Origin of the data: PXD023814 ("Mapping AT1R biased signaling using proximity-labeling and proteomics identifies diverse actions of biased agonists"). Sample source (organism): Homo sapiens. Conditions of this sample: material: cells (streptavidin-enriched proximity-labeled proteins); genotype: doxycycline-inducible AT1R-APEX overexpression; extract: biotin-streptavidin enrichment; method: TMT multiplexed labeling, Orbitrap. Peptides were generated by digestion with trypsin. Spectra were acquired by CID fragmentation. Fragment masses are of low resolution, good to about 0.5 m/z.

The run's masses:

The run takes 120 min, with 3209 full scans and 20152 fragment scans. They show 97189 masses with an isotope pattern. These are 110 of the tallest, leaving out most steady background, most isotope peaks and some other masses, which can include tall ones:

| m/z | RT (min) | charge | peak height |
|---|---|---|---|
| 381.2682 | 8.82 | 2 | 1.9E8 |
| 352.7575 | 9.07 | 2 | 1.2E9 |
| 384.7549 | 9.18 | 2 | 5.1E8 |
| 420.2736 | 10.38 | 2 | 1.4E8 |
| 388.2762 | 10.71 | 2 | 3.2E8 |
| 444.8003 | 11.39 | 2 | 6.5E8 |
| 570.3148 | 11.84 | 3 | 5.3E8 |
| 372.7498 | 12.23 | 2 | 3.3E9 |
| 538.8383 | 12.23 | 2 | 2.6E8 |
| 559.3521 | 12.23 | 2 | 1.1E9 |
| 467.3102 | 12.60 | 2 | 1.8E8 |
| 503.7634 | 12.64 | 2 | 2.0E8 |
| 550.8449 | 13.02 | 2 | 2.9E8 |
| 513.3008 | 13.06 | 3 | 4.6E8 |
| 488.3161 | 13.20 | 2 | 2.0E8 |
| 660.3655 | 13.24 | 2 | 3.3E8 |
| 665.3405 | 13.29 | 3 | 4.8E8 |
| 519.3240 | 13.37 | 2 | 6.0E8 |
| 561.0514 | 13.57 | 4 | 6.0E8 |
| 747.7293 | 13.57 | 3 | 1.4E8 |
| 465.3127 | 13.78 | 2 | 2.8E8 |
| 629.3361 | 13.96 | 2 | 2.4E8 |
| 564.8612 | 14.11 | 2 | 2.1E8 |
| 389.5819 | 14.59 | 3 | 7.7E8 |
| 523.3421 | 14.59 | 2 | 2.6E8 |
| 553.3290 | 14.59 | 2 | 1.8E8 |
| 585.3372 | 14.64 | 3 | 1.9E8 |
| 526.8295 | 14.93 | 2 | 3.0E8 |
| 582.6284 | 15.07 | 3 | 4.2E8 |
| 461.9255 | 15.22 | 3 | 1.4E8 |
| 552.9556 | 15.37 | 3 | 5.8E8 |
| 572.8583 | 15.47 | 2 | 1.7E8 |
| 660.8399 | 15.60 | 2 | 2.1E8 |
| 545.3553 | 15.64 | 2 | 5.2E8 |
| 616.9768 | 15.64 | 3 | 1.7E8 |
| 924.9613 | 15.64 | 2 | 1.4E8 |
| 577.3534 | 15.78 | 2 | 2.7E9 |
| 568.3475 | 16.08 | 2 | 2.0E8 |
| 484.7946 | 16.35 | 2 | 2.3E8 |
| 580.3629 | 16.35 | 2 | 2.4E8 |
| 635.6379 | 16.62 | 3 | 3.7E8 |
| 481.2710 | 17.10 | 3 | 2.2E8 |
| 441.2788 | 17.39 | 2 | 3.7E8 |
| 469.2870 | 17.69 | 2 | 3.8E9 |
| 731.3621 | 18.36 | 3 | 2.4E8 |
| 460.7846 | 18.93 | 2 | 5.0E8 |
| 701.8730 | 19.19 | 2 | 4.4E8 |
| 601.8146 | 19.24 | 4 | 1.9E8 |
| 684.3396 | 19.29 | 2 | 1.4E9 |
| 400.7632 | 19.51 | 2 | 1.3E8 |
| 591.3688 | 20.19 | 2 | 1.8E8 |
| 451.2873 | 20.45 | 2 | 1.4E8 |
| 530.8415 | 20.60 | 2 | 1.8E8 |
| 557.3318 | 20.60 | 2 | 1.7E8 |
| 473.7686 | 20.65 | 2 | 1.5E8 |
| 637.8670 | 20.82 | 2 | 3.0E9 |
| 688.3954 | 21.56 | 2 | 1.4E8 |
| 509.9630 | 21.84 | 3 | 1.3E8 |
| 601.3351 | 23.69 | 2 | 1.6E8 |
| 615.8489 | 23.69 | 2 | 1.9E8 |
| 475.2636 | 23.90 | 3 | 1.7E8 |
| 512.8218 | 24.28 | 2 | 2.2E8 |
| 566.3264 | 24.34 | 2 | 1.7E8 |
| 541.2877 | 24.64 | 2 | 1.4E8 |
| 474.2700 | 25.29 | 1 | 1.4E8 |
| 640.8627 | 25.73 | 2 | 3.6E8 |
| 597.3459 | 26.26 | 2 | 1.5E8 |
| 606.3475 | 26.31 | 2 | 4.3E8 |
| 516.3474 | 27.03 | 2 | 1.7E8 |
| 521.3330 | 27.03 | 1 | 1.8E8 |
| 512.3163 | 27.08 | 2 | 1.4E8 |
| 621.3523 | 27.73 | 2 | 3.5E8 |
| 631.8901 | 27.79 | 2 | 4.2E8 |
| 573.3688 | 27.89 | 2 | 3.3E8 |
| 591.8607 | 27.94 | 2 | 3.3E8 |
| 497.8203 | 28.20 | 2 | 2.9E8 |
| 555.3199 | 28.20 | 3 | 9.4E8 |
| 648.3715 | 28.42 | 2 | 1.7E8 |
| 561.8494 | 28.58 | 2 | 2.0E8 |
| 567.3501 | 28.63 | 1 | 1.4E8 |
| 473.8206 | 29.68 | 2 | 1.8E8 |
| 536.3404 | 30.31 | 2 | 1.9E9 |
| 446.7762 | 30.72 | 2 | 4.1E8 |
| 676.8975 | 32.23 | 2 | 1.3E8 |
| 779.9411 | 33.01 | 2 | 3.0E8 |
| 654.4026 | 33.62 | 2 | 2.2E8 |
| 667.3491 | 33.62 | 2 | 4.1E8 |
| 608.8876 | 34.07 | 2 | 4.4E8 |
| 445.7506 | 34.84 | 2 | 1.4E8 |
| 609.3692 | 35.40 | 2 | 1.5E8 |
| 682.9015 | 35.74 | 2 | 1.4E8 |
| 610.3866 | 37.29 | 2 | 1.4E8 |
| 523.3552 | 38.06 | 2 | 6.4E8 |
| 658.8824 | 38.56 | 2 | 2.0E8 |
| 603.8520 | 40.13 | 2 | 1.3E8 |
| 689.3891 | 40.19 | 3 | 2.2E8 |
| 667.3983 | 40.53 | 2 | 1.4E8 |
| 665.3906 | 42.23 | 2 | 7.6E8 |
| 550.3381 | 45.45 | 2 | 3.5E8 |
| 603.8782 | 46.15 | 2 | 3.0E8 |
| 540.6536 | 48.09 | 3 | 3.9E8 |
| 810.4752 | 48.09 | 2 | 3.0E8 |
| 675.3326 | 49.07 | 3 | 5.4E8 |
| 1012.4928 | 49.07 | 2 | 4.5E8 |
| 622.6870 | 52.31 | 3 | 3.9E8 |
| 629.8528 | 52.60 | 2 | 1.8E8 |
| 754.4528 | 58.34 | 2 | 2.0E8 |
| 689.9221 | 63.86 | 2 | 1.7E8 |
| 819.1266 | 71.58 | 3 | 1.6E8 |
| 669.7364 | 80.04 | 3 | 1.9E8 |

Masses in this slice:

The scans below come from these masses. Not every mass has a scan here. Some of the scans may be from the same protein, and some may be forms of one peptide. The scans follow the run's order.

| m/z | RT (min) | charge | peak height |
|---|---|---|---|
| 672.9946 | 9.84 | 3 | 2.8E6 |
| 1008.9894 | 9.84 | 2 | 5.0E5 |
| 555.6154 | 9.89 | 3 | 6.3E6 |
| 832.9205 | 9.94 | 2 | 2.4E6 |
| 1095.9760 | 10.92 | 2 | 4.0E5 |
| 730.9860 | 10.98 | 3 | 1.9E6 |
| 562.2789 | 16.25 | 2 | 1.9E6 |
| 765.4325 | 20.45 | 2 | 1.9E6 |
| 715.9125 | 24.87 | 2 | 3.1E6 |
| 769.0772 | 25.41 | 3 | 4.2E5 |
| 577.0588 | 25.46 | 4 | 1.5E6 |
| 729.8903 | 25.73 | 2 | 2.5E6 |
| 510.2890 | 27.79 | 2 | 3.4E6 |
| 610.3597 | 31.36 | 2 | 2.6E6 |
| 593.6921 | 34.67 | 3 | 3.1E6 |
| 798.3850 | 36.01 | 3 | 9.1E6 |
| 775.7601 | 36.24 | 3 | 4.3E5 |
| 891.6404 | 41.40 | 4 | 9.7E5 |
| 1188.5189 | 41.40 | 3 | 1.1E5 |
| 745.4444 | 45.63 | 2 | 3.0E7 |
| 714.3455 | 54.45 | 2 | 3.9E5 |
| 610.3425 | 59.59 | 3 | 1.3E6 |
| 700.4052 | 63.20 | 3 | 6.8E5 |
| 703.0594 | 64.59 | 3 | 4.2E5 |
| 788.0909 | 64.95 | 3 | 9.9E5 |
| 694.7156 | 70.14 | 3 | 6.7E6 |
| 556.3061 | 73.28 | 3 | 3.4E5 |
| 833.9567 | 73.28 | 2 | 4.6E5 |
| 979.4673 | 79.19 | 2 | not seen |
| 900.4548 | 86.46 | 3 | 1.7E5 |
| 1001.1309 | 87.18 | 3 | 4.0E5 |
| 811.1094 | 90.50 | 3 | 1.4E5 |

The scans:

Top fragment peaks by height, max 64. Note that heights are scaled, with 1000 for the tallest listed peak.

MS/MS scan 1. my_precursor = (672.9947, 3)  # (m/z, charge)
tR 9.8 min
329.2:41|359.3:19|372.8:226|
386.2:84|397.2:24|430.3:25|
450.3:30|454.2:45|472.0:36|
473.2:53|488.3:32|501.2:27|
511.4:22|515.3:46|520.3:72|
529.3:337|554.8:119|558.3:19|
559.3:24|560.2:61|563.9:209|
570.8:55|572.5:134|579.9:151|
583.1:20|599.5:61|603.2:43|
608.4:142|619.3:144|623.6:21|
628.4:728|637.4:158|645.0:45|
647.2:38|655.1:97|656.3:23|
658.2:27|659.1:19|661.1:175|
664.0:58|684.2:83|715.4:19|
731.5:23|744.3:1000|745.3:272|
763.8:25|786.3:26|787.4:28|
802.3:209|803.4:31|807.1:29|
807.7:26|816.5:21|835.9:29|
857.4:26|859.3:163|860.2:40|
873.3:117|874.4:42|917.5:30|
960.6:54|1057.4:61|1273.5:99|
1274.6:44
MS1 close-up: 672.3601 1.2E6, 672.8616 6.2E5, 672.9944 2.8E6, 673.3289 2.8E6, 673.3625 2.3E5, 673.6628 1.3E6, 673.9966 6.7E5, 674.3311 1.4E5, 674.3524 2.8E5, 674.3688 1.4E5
Call: (tmt)-AAEATEGPTSEPSSSGPGR, probability 0.99
Source protein: APC membrane recruitment protein 1 (AMER1, Q5JTC6)
What each peak is:
329.2	y_3
372.8	y_8^2
386.2	y_4
501.2	b_3
529.3	b_9^2
560.2	y_6
563.9	b_10-H2O^2
572.5	b_10^2
579.9	y_12^2
608.4	y_13^2
628.4	b_11-H2O^2
637.4	b_11^2
647.2	y_7
744.3	y_8
745.3	y_8 isotope
763.8	b_14-H2O^2
802.3	b_6
803.4	b_6 isotope
816.5	b_15^2
859.3	b_7 or y_18^2
873.3	y_9
874.4	y_9 isotope
1057.4	b_9
1273.5	b_11
1274.6	b_11 isotope

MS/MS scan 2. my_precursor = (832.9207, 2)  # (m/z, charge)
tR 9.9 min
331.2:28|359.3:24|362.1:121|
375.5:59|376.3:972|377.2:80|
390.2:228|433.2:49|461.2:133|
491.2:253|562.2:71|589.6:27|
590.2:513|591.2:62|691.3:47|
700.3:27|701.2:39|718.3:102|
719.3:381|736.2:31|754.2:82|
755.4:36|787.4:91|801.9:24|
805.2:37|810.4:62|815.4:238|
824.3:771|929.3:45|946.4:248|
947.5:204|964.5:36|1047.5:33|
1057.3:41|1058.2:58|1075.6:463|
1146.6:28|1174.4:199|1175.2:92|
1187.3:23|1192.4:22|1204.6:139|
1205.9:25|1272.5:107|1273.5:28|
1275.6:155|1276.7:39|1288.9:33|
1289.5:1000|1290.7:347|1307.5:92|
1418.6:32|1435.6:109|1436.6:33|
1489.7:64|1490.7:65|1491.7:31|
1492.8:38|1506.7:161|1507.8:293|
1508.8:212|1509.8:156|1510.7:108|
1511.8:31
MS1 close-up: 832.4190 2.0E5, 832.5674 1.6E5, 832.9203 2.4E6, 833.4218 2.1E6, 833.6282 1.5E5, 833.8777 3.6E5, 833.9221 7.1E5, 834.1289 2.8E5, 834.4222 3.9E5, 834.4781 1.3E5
Call: (tmt)-C(cam)AEENNQVDK(tmt), probability 0.99
Source protein: Excitatory amino acid transporter 3 (SLC1A1, P43005)
What each peak is:
359.3	y_1-NH3
362.1	a_1
376.3	y_1
377.2	y_1 isotope
390.2	b_1
433.2	a_2
461.2	b_2
491.2	y_2
562.2	a_3
590.2	b_3
591.2	b_3 isotope
691.3	a_4
701.2	b_4-H2O
718.3	y_4
719.3	b_4
815.4	y_5-NH3 or b_5-H2O
824.3	precursor-H2O^2
929.3	b_6-H2O
946.4	y_6
1047.5	a_7
1075.6	y_7
1146.6	a_8
1174.4	b_8
1175.2	b_8 isotope
1204.6	y_8
1272.5	b_9-NH3
1273.5	b_9-NH3 isotope
1275.6	y_9
1276.7	y_9 isotope
1289.5	b_9
1290.7	b_9 isotope

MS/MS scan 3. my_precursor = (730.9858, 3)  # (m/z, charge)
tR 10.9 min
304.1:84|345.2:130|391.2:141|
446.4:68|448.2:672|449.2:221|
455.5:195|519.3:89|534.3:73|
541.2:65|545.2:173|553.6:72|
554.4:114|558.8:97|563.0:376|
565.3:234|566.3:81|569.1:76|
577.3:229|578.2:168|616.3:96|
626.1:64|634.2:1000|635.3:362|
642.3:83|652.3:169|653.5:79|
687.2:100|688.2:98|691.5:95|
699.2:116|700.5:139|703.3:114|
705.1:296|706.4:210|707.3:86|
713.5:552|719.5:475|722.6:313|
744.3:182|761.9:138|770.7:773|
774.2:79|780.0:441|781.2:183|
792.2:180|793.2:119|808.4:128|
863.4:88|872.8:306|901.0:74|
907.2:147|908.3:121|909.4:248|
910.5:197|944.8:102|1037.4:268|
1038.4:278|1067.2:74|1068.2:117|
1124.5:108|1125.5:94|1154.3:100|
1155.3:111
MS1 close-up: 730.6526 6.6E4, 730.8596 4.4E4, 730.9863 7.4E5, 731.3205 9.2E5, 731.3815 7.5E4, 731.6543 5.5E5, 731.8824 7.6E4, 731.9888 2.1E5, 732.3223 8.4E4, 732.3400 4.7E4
Call: (tmt)-TSFSQEQSC(cam)DSAGEGSER, probability 0.99
Source protein: Rho GTPase-activating protein 12 (ARHGAP12, Q8IWW6)
What each peak is:
304.1	y_2
391.2	y_3
448.2	y_4
449.2	y_4 isotope
534.3	y_10^2
565.3	b_3
566.3	b_3 isotope
577.3	y_5
616.3	y_6-H2O
634.2	y_6
635.3	y_6 isotope
652.3	b_4
687.2	y_7-H2O
700.5	b_10^2
705.1	y_7
706.4	y_13^2
770.7	y_14^2
774.2	y_8-H2O
792.2	y_8
793.2	y_8 isotope
863.4	b_14-H2O^2
872.8	b_14^2
901.0	b_15^2
907.2	y_9
909.4	b_6
944.8	b_16^2
1037.4	b_7
1067.2	y_10
1124.5	b_8
1125.5	b_8 isotope
1154.3	y_11

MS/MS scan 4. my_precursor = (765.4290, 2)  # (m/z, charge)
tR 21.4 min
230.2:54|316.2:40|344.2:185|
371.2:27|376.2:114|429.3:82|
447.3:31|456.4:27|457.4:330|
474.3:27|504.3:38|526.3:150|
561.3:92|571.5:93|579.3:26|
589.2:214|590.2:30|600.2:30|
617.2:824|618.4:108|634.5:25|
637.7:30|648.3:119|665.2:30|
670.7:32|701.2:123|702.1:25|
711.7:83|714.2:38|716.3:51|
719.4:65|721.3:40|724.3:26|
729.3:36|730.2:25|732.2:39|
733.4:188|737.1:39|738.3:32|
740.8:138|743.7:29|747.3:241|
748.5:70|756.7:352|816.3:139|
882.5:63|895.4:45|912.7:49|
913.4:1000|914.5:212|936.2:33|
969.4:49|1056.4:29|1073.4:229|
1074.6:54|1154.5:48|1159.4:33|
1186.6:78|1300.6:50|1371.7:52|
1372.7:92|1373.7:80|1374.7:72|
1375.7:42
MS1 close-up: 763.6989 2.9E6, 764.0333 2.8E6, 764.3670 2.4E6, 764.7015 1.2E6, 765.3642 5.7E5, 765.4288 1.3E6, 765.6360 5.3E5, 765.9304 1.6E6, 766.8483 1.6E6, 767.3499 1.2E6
Call: (tmt)-NLC(cam)PPASGGAK(tmt), probability 0.99
Source protein: Plexin-A2 (PLXNA2, O75051)
What each peak is:
316.2	a_1
344.2	b_1
376.2	y_1
429.3	a_2 or y_2-H2O
447.3	y_2
457.4	y_8^2 or b_2
504.3	y_3
561.3	y_4
589.2	a_3
600.2	b_3-NH3
617.2	b_3
618.4	b_3 isotope
648.3	y_5
714.2	b_4
719.4	y_6
756.7	precursor-H2O^2
816.3	y_7
882.5	b_6
895.4	y_8-H2O
913.4	y_8
914.5	y_8 isotope
969.4	b_7
1056.4	y_9-NH3
1073.4	y_9
1154.5	b_10
1186.6	y_10

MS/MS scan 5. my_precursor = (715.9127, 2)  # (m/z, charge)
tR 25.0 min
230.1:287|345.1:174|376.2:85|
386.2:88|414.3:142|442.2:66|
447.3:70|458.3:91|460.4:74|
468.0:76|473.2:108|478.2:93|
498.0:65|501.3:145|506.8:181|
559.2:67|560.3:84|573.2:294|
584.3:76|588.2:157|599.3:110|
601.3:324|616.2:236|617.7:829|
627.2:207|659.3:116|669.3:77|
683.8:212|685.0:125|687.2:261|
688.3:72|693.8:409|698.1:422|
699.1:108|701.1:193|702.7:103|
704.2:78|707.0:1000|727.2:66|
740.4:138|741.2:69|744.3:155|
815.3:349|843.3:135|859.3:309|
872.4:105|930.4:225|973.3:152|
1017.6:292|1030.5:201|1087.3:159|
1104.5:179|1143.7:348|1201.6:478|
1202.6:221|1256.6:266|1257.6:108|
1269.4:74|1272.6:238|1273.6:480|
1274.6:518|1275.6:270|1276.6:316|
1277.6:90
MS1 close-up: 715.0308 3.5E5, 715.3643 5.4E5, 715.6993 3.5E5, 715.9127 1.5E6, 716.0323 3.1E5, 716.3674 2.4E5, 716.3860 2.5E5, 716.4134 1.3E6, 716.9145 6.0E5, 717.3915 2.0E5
Call: (tmt)-PSSSVQGTGLIR, probability 0.99
Source protein: Rho GTPase-activating protein 12 (ARHGAP12, Q8IWW6)
What each peak is:
386.2	a_2
414.3	b_2
458.3	y_4
473.2	a_3
501.3	b_3
559.2	y_5
560.3	a_4
588.2	b_4
599.3	y_6-NH3
616.2	y_6
659.3	a_5
669.3	b_5-H2O
687.2	b_5
688.3	b_5 isotope
707.0	precursor-H2O^2
727.2	y_7-NH3
744.3	y_7
815.3	b_6
843.3	y_8
872.4	b_7
930.4	y_9
973.3	b_8
1017.6	y_10
1030.5	b_9
1104.5	y_11
1143.7	b_10
1256.6	b_11
1257.6	b_11 isotope

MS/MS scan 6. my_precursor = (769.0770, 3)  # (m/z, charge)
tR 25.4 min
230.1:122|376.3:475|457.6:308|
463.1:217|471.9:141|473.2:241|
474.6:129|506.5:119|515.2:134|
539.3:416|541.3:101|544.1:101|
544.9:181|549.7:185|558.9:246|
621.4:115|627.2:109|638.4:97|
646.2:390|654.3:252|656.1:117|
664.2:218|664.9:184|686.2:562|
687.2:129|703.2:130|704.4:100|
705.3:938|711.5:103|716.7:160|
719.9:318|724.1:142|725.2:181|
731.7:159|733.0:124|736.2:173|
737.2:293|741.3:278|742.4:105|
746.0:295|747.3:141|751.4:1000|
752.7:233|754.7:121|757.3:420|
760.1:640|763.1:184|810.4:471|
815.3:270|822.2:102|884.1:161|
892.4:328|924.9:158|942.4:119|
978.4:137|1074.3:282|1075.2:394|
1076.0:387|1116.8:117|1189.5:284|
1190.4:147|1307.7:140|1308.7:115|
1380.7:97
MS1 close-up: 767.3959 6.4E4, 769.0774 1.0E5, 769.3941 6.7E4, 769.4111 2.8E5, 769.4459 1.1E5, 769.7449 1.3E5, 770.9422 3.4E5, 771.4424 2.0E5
Call: (tmt)-ARPPGPHSSPNYEFYK(tmt), probability 0.99
Source protein: Ephrin-B3 (EFNB3, Q15768)
What each peak is:
376.3	y_1
471.9	b_7^2
515.2	b_8^2
539.3	y_2
558.9	b_9^2
664.2	b_11^2
686.2	y_3
687.2	y_3 isotope
746.0	b_12^2
751.4	y_10^2
763.1	precursor-H2O^3
810.4	b_13^2
815.3	y_4
884.1	b_14^2
924.9	y_14^2
942.4	b_7
978.4	y_5
1189.5	y_7
1190.4	y_7 isotope

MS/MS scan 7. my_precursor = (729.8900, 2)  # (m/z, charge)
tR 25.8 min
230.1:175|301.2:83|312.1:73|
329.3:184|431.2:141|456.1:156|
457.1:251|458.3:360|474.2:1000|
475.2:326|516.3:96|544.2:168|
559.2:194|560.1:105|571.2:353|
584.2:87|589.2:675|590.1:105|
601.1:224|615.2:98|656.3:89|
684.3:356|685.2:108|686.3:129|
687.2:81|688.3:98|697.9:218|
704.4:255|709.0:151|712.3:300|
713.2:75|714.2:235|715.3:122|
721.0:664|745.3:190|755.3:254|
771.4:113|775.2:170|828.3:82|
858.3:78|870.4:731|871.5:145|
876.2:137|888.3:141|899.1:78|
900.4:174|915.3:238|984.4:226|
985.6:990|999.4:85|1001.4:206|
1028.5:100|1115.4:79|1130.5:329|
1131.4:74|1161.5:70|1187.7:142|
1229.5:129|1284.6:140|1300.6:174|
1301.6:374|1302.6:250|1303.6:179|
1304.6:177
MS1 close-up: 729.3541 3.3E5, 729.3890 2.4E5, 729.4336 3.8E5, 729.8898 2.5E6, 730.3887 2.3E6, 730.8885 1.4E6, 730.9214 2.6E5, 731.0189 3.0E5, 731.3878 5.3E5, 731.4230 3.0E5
Call: (tmt)-GGSLGLGGGGGMGPR, probability 0.99
Source protein: Ephrin-B3 (EFNB3, Q15768)
What each peak is:
312.1	y_3-NH3
329.3	y_3
431.2	b_3
458.3	y_11^2
516.3	a_4
544.2	b_4
601.1	b_5
686.3	a_6
688.3	y_8
714.2	b_6
715.3	b_6 isotope
721.0	precursor-H2O^2
745.3	y_9
771.4	b_7
828.3	b_8
858.3	y_10
915.3	y_11
999.4	b_11
1028.5	y_12
1115.4	y_13
1130.5	b_12
1131.4	b_12 isotope
1187.7	b_13
1284.6	b_14

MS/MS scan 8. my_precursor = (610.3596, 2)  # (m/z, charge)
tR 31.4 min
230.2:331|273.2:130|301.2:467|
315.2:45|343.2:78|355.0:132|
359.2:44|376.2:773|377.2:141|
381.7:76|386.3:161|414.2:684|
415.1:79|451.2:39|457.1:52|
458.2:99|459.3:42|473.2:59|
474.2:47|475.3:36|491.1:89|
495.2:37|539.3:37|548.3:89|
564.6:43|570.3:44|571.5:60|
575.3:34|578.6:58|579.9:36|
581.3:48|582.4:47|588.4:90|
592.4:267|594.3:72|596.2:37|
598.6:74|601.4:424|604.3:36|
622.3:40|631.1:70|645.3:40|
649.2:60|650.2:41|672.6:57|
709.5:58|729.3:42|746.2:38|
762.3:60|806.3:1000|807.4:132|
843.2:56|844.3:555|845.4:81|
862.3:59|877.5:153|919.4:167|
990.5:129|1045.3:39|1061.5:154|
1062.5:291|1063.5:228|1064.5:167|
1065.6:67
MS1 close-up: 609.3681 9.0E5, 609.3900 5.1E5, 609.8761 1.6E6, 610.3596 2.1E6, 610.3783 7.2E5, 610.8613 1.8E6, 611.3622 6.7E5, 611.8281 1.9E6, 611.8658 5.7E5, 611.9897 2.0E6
Call: (tmt)-ALPSMDK(tmt), probability 0.99
Source protein: Synergin gamma (SYNRG, Q9UMZ2)
What each peak is:
273.2	a_1
301.2	b_1
355.0	y_4^2
376.2	y_1
377.2	y_1 isotope
386.3	a_2
414.2	b_2
415.1	b_2 isotope
473.2	y_2-H2O
491.1	y_2
570.3	a_4
601.4	precursor-H2O^2
622.3	y_3
729.3	b_5
806.3	y_5
807.4	y_5 isotope
844.3	b_6
845.4	b_6 isotope
919.4	y_6

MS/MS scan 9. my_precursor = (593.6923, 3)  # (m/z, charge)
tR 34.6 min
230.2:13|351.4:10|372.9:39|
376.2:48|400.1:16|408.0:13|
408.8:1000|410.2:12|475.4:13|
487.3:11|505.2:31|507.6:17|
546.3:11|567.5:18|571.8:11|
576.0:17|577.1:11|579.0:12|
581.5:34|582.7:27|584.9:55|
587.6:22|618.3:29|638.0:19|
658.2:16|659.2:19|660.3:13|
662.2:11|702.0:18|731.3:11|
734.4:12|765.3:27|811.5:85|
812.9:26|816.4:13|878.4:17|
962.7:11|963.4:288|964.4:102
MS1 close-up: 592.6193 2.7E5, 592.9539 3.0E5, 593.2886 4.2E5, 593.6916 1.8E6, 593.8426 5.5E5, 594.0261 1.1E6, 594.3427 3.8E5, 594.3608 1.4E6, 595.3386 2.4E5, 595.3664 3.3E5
Call: (tmt)-K(tmt)NDPTFLEK(tmt), probability 0.99
Source protein: MARVEL domain-containing protein 2 (MARVELD2, Q8N4S9)
What each peak is:
376.2	y_1
408.8	b_3^2
505.2	y_2
581.5	b_6^2
618.3	y_3
765.3	y_4
963.4	y_6
964.4	y_6 isotope

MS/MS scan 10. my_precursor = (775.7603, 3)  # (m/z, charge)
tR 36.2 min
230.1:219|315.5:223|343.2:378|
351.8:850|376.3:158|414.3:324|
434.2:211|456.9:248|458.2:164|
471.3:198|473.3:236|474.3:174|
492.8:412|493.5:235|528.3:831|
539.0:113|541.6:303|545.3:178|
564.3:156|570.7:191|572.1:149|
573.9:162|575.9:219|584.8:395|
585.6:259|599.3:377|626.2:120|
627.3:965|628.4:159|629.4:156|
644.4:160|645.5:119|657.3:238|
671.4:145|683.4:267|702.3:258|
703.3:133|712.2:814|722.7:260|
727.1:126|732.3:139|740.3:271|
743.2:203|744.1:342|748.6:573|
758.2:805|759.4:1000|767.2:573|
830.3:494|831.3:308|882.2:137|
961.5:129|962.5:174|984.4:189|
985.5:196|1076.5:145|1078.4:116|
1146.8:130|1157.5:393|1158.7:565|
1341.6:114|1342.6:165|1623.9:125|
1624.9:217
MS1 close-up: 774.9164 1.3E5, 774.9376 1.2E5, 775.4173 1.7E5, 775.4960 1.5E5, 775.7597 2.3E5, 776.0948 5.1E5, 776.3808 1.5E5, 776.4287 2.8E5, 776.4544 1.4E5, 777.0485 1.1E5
Call: (tmt)-K(tmt)DPANPSPVMPGIATSER, probability 0.90
Source protein: Ubiquitin carboxyl-terminal hydrolase 54 (USP54, Q70EL1)
What each peak is:
351.8	b_2^2
492.8	b_5^2
541.6	b_6^2
545.3	y_5-H2O
584.8	b_7^2
671.4	y_13^2
702.3	b_2
703.3	b_2 isotope
748.6	b_10^2
830.3	y_8
831.3	y_8 isotope
882.2	b_13^2
961.5	y_9
984.4	b_5
1076.5	b_17^2
1157.5	y_11
1341.6	y_13
1623.9	y_16

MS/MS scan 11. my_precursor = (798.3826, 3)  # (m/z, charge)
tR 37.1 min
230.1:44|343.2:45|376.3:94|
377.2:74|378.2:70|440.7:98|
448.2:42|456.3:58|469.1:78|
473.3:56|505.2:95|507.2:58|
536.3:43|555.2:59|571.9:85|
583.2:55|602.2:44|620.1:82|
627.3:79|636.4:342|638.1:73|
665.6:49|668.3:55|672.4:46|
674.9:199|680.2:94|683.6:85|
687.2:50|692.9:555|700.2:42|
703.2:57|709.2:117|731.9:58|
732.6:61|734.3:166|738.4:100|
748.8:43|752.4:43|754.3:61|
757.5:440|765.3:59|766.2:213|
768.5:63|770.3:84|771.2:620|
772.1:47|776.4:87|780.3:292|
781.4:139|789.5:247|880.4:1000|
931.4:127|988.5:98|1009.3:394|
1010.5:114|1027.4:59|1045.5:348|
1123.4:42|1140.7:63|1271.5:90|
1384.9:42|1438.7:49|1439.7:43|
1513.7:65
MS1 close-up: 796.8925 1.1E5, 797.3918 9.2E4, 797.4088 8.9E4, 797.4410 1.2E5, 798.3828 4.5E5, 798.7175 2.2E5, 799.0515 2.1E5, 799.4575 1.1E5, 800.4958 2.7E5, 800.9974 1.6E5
Call: (tmt)-SLAADDEGGPELEPDYGTATR, probability 0.99
Source protein: Splicing regulator ARVCF (ARVCF, O00192)
What each peak is:
440.7	y_8^2
448.2	y_4
473.3	a_3
505.2	y_5
571.9	b_10^2
627.3	b_11-H2O^2
636.4	b_11^2
668.3	y_6
674.9	y_12^2
687.2	b_5
692.9	b_12^2
703.2	y_13^2
731.9	y_14^2
757.5	b_13^2
765.3	y_7-H2O
766.2	y_7-NH3
880.4	y_8
931.4	b_7
988.5	b_8
1009.3	y_9
1010.5	y_9 isotope
1027.4	b_9-H2O
1045.5	b_9
1271.5	b_11
1513.7	b_13

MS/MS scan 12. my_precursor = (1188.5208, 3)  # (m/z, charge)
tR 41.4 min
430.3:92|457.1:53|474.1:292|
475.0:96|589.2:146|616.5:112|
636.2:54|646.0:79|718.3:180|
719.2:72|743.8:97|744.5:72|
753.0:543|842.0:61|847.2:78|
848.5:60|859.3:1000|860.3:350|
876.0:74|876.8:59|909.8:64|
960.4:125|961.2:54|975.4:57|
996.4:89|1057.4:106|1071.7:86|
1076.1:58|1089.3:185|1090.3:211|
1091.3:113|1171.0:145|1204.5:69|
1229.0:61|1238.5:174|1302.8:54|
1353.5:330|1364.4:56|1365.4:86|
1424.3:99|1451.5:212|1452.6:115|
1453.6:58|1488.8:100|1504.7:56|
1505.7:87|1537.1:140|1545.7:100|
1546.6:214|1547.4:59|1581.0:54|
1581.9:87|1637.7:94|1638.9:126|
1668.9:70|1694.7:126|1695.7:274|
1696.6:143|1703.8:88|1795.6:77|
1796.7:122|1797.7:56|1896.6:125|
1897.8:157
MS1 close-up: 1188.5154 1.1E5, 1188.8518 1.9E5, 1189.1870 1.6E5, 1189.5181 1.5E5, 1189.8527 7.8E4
Call: (tmt)-RTEQDHYETDYTTGGESC(cam)DELEEDWIR, probability 0.99
Source protein: Occludin (OCLN, Q16625)
What each peak is:
430.3	b_5^2
457.1	y_3-NH3
474.1	y_3
475.0	y_3 isotope
589.2	y_4
616.5	b_3
718.3	y_5
719.2	y_5 isotope
744.5	b_4
753.0	b_10^2
847.2	y_6
859.3	b_5
860.3	b_5 isotope
960.4	y_7
961.2	y_7 isotope
996.4	b_6
1057.4	b_16^2
1089.3	y_8
1204.5	y_9
1229.0	b_19-H2O^2
1238.5	b_19^2
1302.8	b_20^2
1353.5	y_22^2
1364.4	y_10
1451.5	y_11
1452.6	y_11 isotope
1504.7	b_10
1537.1	b_24-NH3^2 or b_24-H2O^2
1545.7	b_24^2
1637.7	y_13
1638.9	b_25^2
1694.7	y_14
1795.6	y_15
1896.6	y_16
1897.8	y_16 isotope

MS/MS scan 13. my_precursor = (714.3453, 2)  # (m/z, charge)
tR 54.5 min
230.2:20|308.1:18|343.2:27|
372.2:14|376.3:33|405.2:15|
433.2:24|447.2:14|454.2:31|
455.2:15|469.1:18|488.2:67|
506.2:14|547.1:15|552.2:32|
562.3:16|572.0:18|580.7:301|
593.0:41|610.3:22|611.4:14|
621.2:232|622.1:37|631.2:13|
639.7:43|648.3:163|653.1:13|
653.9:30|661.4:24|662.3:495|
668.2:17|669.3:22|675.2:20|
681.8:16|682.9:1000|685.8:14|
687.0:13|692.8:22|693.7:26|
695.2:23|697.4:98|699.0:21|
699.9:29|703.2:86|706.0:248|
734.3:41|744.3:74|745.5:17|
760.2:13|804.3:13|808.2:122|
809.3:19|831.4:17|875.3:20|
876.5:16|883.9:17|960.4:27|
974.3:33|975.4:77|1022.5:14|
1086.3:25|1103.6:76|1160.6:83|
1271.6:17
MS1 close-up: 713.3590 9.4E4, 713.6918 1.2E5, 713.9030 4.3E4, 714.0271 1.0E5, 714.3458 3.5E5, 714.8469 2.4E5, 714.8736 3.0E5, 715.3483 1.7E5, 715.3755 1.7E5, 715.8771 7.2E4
Call: (tmt)-VMNWDVQGYS, probability 0.90
Source protein: MARVEL domain-containing protein 2 (MARVELD2, Q8N4S9)
What each peak is:
454.2	y_4
875.3	b_5
974.3	b_6

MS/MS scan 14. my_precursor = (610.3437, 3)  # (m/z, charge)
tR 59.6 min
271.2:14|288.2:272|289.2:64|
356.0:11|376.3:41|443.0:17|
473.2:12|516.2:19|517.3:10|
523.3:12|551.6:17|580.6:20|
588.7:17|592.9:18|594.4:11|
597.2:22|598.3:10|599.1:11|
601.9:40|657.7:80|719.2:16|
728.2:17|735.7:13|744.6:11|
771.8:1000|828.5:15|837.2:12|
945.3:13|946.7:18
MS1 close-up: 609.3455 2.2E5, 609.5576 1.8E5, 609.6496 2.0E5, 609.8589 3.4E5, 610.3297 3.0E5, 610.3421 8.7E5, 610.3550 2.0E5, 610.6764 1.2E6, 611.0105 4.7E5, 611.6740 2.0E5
Call: (tmt)-LLLTC(cam)DRPDLDLR, probability 0.85
Source protein: Ephrin-B3 (EFNB3, Q15768)
What each peak is:
288.2	y_2
657.7	b_9^2
771.8	b_11^2

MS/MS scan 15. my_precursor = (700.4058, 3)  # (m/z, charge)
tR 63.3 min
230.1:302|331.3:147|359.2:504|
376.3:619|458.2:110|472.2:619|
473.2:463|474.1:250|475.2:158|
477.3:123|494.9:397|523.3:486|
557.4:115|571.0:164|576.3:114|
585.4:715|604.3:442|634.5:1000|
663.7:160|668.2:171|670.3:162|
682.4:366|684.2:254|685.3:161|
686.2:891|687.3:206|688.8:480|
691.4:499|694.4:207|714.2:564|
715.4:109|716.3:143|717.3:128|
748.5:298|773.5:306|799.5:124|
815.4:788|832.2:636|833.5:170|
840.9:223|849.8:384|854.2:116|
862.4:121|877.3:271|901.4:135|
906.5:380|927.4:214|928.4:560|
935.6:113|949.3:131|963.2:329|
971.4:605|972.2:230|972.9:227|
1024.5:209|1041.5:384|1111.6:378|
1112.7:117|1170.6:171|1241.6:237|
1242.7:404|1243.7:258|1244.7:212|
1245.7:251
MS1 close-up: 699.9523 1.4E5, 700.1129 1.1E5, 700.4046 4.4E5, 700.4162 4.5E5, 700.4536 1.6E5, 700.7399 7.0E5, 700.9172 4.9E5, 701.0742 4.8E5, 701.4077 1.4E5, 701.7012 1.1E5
Call: (tmt)-GTSELDRPLQGTLTLLR, probability 0.99
Source protein: Ubiquitin carboxyl-terminal hydrolase 43 (USP43, Q70EL4)
What each peak is:
494.9	b_7^2
576.3	a_4
604.3	b_4
634.5	y_11^2
663.7	b_10^2
694.4	precursor-H2O^3
716.3	y_6
748.5	y_13^2
773.5	y_7
799.5	b_13^2
832.2	b_6
840.9	b_14-H2O^2
849.8	b_14^2
901.4	y_8
906.5	b_15^2
963.2	b_16^2
1111.6	y_10
1112.7	y_10 isotope

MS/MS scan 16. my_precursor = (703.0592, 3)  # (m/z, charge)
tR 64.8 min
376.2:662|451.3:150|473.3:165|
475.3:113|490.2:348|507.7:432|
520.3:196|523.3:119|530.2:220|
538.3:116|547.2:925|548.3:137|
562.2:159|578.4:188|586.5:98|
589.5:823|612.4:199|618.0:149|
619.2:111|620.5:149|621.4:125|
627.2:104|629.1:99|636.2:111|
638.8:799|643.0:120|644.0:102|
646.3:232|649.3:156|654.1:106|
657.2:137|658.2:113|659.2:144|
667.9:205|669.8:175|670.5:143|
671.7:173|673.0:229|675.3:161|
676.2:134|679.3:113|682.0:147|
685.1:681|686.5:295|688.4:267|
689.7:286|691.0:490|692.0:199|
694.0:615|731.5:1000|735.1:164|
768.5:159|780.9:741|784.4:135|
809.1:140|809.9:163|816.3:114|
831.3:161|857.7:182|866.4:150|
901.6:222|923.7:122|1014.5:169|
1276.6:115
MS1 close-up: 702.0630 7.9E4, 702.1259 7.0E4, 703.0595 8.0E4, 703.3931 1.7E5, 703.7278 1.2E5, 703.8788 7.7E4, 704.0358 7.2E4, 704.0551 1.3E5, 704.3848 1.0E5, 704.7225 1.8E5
Call: (tmt)-SDPIC(cam)VLYVQGVGNK(tmt), probability 0.99
Source protein: Copine-8 (CPNE8, Q86YQ8)
What each peak is:
376.2	y_1
473.3	y_2-NH3
490.2	y_2
507.7	b_7^2
547.2	y_3 or y_8^2
589.5	b_8^2
638.8	b_9^2
646.3	y_4
694.0	b_10-H2O^2
731.5	b_11^2
780.9	b_12^2
809.9	b_13^2
831.3	y_6
866.4	b_14^2
1014.5	b_7
1276.6	b_9

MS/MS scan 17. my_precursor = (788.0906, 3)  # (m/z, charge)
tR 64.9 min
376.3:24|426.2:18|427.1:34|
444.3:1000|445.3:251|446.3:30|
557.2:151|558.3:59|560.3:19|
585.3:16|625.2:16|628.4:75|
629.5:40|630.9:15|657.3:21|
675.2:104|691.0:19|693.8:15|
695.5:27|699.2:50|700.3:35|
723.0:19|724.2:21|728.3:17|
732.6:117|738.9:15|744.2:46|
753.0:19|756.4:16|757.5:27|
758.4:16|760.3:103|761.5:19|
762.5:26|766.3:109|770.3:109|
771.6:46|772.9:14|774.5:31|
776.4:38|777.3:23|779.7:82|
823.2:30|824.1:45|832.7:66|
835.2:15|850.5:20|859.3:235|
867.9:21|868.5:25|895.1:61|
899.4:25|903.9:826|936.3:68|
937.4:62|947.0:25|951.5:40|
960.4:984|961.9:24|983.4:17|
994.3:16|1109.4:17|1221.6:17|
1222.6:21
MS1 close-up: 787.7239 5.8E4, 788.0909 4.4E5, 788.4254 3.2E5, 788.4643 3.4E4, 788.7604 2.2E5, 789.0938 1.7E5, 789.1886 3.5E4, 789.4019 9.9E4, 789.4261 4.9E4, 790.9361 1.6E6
Call: (tmt)-YNSTAGIGDLNQLSAAIPATR, probability 0.99
Source protein: Copine-8 (CPNE8, Q86YQ8)
What each peak is:
427.1	y_4-NH3
444.3	y_4
445.3	y_4 isotope
557.2	y_5
558.3	y_5 isotope
628.4	y_6
629.5	y_6 isotope
699.2	y_7
732.6	b_12^2
766.3	b_5
770.3	y_15^2
779.7	b_13-H2O^2
823.2	b_6
859.3	b_15-H2O^2 or b_15-NH3^2
867.9	b_15^2
899.4	y_9
903.9	b_16^2
936.3	b_7
960.4	b_17^2

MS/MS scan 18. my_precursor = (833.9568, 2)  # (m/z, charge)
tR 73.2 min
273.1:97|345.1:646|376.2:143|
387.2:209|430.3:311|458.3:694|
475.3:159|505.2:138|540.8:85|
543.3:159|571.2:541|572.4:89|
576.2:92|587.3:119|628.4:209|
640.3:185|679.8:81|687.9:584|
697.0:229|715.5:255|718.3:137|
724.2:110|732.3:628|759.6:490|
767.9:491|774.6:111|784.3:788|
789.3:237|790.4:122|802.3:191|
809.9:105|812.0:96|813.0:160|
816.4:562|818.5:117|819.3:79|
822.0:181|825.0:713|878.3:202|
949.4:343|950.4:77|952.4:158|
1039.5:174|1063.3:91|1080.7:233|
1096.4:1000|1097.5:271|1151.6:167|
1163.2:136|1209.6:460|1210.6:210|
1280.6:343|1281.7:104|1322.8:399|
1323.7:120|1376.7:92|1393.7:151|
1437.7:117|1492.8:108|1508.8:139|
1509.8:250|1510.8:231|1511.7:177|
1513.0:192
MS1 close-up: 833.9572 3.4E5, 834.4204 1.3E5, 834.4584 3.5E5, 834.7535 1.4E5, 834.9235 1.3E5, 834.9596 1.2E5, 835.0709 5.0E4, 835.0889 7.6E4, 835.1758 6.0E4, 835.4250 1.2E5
Call: (tmt)-DLIGSYAMAELVR, probability 0.99
Source protein: Splicing regulator ARVCF (ARVCF, O00192)
What each peak is:
345.1	b_1
387.2	y_3
430.3	a_2
458.3	b_2
543.3	a_3
571.2	b_3
572.4	b_3 isotope
587.3	y_5
628.4	b_4
715.5	b_5
718.3	y_6
789.3	y_7
790.4	y_7 isotope
825.0	precursor-H2O^2
878.3	b_6
949.4	b_7
950.4	b_7 isotope
952.4	y_8
1039.5	y_9
1080.7	b_8
1096.4	y_10
1097.5	y_10 isotope
1151.6	b_9
1209.6	y_11
1210.6	y_11 isotope
1280.6	b_10
1281.7	b_10 isotope
1322.8	y_12
1323.7	y_12 isotope
1393.7	b_11
1492.8	b_12

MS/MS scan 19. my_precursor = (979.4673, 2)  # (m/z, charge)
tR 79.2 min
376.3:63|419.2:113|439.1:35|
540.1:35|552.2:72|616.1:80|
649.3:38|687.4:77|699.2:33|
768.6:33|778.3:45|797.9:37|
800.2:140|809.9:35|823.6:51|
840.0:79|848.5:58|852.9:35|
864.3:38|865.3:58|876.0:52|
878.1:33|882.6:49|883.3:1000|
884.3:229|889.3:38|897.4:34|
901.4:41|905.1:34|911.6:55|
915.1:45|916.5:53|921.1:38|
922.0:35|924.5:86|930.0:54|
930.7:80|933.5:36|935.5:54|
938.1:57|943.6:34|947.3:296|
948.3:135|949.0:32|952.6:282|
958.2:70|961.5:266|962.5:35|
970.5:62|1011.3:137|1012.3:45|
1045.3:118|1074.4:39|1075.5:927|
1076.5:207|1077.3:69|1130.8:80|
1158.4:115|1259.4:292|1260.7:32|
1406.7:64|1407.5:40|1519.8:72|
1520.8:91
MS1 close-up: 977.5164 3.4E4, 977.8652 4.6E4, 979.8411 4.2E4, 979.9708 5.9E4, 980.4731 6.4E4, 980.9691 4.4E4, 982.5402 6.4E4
Call: (tmt)-C(cam)PEALFQPSFLGM(ox)ES, probability 0.99
Source protein: Actin, cytoplasmic 1 (ACTB, P60709) (or a close relative)
What each peak is:
439.1	y_4
552.2	y_5
616.1	b_3
699.2	y_6
800.2	b_5
865.3	y_8-H2O
883.3	y_8
884.3	y_8 isotope
947.3	b_6
948.3	b_6 isotope
970.5	precursor-H2O^2
1011.3	y_9
1012.3	y_9 isotope
1075.5	b_7
1076.5	b_7 isotope
1158.4	y_10
1259.4	b_9
1406.7	b_10
1407.5	b_10 isotope
1519.8	b_11

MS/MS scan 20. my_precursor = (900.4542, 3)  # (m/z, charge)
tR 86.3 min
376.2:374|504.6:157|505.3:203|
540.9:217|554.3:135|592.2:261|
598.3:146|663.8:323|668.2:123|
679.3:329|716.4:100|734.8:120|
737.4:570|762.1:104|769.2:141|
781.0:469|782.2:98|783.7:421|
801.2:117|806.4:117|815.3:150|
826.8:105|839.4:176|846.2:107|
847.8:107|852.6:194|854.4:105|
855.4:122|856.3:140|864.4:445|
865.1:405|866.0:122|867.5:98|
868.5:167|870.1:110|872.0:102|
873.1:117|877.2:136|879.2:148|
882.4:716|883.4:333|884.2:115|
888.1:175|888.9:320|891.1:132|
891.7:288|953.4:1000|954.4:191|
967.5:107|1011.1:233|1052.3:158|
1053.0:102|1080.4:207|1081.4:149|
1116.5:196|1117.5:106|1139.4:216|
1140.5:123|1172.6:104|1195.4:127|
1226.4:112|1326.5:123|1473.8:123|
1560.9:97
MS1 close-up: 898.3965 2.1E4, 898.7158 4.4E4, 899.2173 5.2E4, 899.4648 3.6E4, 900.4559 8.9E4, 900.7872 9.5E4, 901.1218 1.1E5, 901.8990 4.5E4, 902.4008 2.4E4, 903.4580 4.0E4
Call: (tmt)-NPLNLADLDMFSSVNC(cam)SSEK(tmt), probability 0.99
Source protein: Synergin gamma (SYNRG, Q9UMZ2)
What each peak is:
376.2	y_1
505.3	y_2
554.3	b_3
592.2	y_3
663.8	b_10^2
668.2	b_4
679.3	y_4
737.4	b_11^2
781.0	b_12^2
839.4	y_5
852.6	b_6
865.1	b_14-H2O^2
953.4	y_6
954.4	y_6 isotope
967.5	b_7
1011.1	b_16^2
1052.3	y_7
1080.4	b_8
1081.4	b_8 isotope
1139.4	y_8
1140.5	y_8 isotope
1226.4	y_9
1326.5	b_10
1473.8	b_11
1560.9	b_12

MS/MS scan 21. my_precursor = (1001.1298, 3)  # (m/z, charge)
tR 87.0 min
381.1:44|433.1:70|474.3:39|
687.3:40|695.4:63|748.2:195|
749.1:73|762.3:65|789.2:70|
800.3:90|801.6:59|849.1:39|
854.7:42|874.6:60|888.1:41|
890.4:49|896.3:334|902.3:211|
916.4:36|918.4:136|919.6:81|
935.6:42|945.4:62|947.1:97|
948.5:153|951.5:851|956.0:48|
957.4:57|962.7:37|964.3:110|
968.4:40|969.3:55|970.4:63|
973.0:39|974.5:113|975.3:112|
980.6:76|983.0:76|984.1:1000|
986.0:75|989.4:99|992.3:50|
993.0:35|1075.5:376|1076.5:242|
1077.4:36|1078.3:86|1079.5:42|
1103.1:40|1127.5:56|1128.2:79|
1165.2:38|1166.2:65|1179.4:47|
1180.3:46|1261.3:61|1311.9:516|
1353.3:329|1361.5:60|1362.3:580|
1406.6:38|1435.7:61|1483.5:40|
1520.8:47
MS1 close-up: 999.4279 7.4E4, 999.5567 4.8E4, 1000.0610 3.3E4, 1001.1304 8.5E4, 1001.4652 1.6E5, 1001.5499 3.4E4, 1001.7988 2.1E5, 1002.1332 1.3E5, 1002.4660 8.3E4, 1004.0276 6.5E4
Compared with scan 19, this peptide measures about 1043.45 Da heavier. Recurring here: scan 19's b_5, b_7 and b_10.
Call: (tmt)-C(cam)PEALFQPSFLGMESC(cam)GIHETTFN, probability 0.90
Source protein: Actin, cytoplasmic 1 (ACTB, P60709) (or a close relative)
What each peak is:
381.1	y_3
687.3	b_4
748.2	y_6
749.1	y_6 isotope
800.3	b_5
918.4	y_8
919.6	y_8 isotope
964.3	y_17^2
1075.5	b_7
1076.5	b_7 isotope
1078.3	y_9
1079.5	y_9 isotope
1127.5	b_18^2
1361.5	b_22^2
1406.6	b_10

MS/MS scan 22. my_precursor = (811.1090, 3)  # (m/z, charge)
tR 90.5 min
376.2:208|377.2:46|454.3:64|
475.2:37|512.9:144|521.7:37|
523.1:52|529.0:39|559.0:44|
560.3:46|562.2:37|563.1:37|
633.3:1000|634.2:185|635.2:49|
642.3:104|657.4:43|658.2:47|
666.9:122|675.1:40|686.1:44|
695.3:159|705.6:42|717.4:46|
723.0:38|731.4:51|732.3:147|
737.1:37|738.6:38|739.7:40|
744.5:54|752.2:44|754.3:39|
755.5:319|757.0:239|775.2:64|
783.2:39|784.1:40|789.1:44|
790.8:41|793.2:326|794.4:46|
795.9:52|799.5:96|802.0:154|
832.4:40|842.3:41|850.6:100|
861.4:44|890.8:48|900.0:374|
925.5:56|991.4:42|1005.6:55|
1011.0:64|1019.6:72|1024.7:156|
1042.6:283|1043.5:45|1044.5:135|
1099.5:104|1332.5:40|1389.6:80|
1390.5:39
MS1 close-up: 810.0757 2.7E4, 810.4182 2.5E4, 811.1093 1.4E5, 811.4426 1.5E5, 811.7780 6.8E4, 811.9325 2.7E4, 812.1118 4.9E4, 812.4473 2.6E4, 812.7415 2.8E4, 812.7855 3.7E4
Call: (tmt)-AEVLISTVGPEDC(cam)VVPFLTR, probability 0.99
Source protein: Methionine--tRNA ligase, cytoplasmic (MARS1, P56192)
What each peak is:
633.3	y_5
634.2	y_5 isotope
642.3	b_4
666.9	y_11^2
695.3	y_12^2
732.3	y_6
755.5	b_5
850.6	b_14^2
900.0	b_15^2
925.5	b_7-H2O
991.4	y_8
1024.7	b_8-H2O
1042.6	b_8
1043.5	b_8 isotope
1099.5	b_9
1332.5	y_11
1389.6	y_12
1390.5	y_12 isotope

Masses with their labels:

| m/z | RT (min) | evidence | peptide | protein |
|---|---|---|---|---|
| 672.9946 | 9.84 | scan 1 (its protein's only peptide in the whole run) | (tmt)-AAEATEGPTSEPSSSGPGR | AMER1 (rests on one peptide) |
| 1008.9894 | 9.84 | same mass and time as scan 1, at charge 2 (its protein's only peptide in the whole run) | (tmt)-AAEATEGPTSEPSSSGPGR | AMER1 (rests on one peptide) |
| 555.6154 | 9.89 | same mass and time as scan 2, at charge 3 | (tmt)-C(cam)AEENNQVDK(tmt) | SLC1A1 |
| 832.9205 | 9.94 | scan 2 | (tmt)-C(cam)AEENNQVDK(tmt) | SLC1A1 |
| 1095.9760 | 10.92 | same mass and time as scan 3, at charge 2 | (tmt)-TSFSQEQSC(cam)DSAGEGSER | ARHGAP12 |
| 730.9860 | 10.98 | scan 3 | (tmt)-TSFSQEQSC(cam)DSAGEGSER | ARHGAP12 |
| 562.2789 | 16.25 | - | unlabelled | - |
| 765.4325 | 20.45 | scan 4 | (tmt)-NLC(cam)PPASGGAK(tmt) | PLXNA2 |
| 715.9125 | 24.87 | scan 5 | (tmt)-PSSSVQGTGLIR | ARHGAP12 |
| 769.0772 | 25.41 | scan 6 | (tmt)-ARPPGPHSSPNYEFYK(tmt) | EFNB3 |
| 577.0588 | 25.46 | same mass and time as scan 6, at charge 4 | (tmt)-ARPPGPHSSPNYEFYK(tmt) | EFNB3 |
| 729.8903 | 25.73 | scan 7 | (tmt)-GGSLGLGGGGGMGPR | EFNB3 |
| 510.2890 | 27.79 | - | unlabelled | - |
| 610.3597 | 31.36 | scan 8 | (tmt)-ALPSMDK(tmt) | SYNRG |
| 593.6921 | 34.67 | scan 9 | (tmt)-K(tmt)NDPTFLEK(tmt) | MARVELD2 |
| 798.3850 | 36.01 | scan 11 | (tmt)-SLAADDEGGPELEPDYGTATR | ARVCF |
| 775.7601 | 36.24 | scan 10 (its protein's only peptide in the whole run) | (tmt)-K(tmt)DPANPSPVMPGIATSER | USP54 (rests on one peptide) |
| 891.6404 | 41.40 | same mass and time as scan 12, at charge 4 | (tmt)-RTEQDHYETDYTTGGESC(cam)DELEEDWIR | OCLN |
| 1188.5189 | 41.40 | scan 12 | (tmt)-RTEQDHYETDYTTGGESC(cam)DELEEDWIR | OCLN |
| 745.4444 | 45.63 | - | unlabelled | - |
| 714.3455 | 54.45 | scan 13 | (tmt)-VMNWDVQGYS | MARVELD2 |
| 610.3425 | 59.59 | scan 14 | (tmt)-LLLTC(cam)DRPDLDLR | EFNB3 |
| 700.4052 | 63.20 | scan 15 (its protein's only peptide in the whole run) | (tmt)-GTSELDRPLQGTLTLLR | USP43 (rests on one peptide) |
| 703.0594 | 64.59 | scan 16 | (tmt)-SDPIC(cam)VLYVQGVGNK(tmt) | CPNE8 |
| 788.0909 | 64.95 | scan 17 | (tmt)-YNSTAGIGDLNQLSAAIPATR | CPNE8 |
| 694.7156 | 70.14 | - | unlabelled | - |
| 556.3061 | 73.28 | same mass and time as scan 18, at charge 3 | (tmt)-DLIGSYAMAELVR | ARVCF |
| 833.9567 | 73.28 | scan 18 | (tmt)-DLIGSYAMAELVR | ARVCF |
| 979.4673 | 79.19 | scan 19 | (tmt)-C(cam)PEALFQPSFLGM(ox)ES | ACTB (or a close relative) |
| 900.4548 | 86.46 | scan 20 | (tmt)-NPLNLADLDMFSSVNC(cam)SSEK(tmt) | SYNRG |
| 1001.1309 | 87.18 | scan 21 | (tmt)-C(cam)PEALFQPSFLGMESC(cam)GIHETTFN | ACTB (or a close relative) |
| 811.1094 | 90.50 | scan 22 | (tmt)-AEVLISTVGPEDC(cam)VVPFLTR | MARS1 |

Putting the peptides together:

- Scans 3 and 5: 2 peptides of Rho GTPase-activating protein 12 (ARHGAP12, Q8IWW6). These scans cover residues 119-130 and 191-208 of its 846 residues.
- Scans 6, 7 and 14: 3 peptides of Ephrin-B3 (EFNB3, Q15768). These scans cover residues 65-80, 100-112 and 272-286 of its 340 residues.
- Scans 8 and 20: 2 peptides of Synergin gamma (SYNRG, Q9UMZ2). These scans cover residues 507-513 and 610-629 of its 1314 residues.
- Scans 9 and 13: 2 peptides of MARVEL domain-containing protein 2 (MARVELD2, Q8N4S9). These scans cover residues 517-525 and 549-558 of its 558 residues.
- Scans 11 and 18: 2 peptides of Splicing regulator ARVCF (ARVCF, O00192). These scans cover residues 267-287 and 744-756 of its 962 residues.
- Scans 16 and 17: 2 peptides of Copine-8 (CPNE8, Q86YQ8). These scans cover residues 5-25 and 44-58 of its 564 residues.
- Scans 19 and 21: 2 peptides of Actin, cytoplasmic 1 (ACTB, P60709). These scans cover residues 257-280 of its 375 residues. Each could also come from a close relative.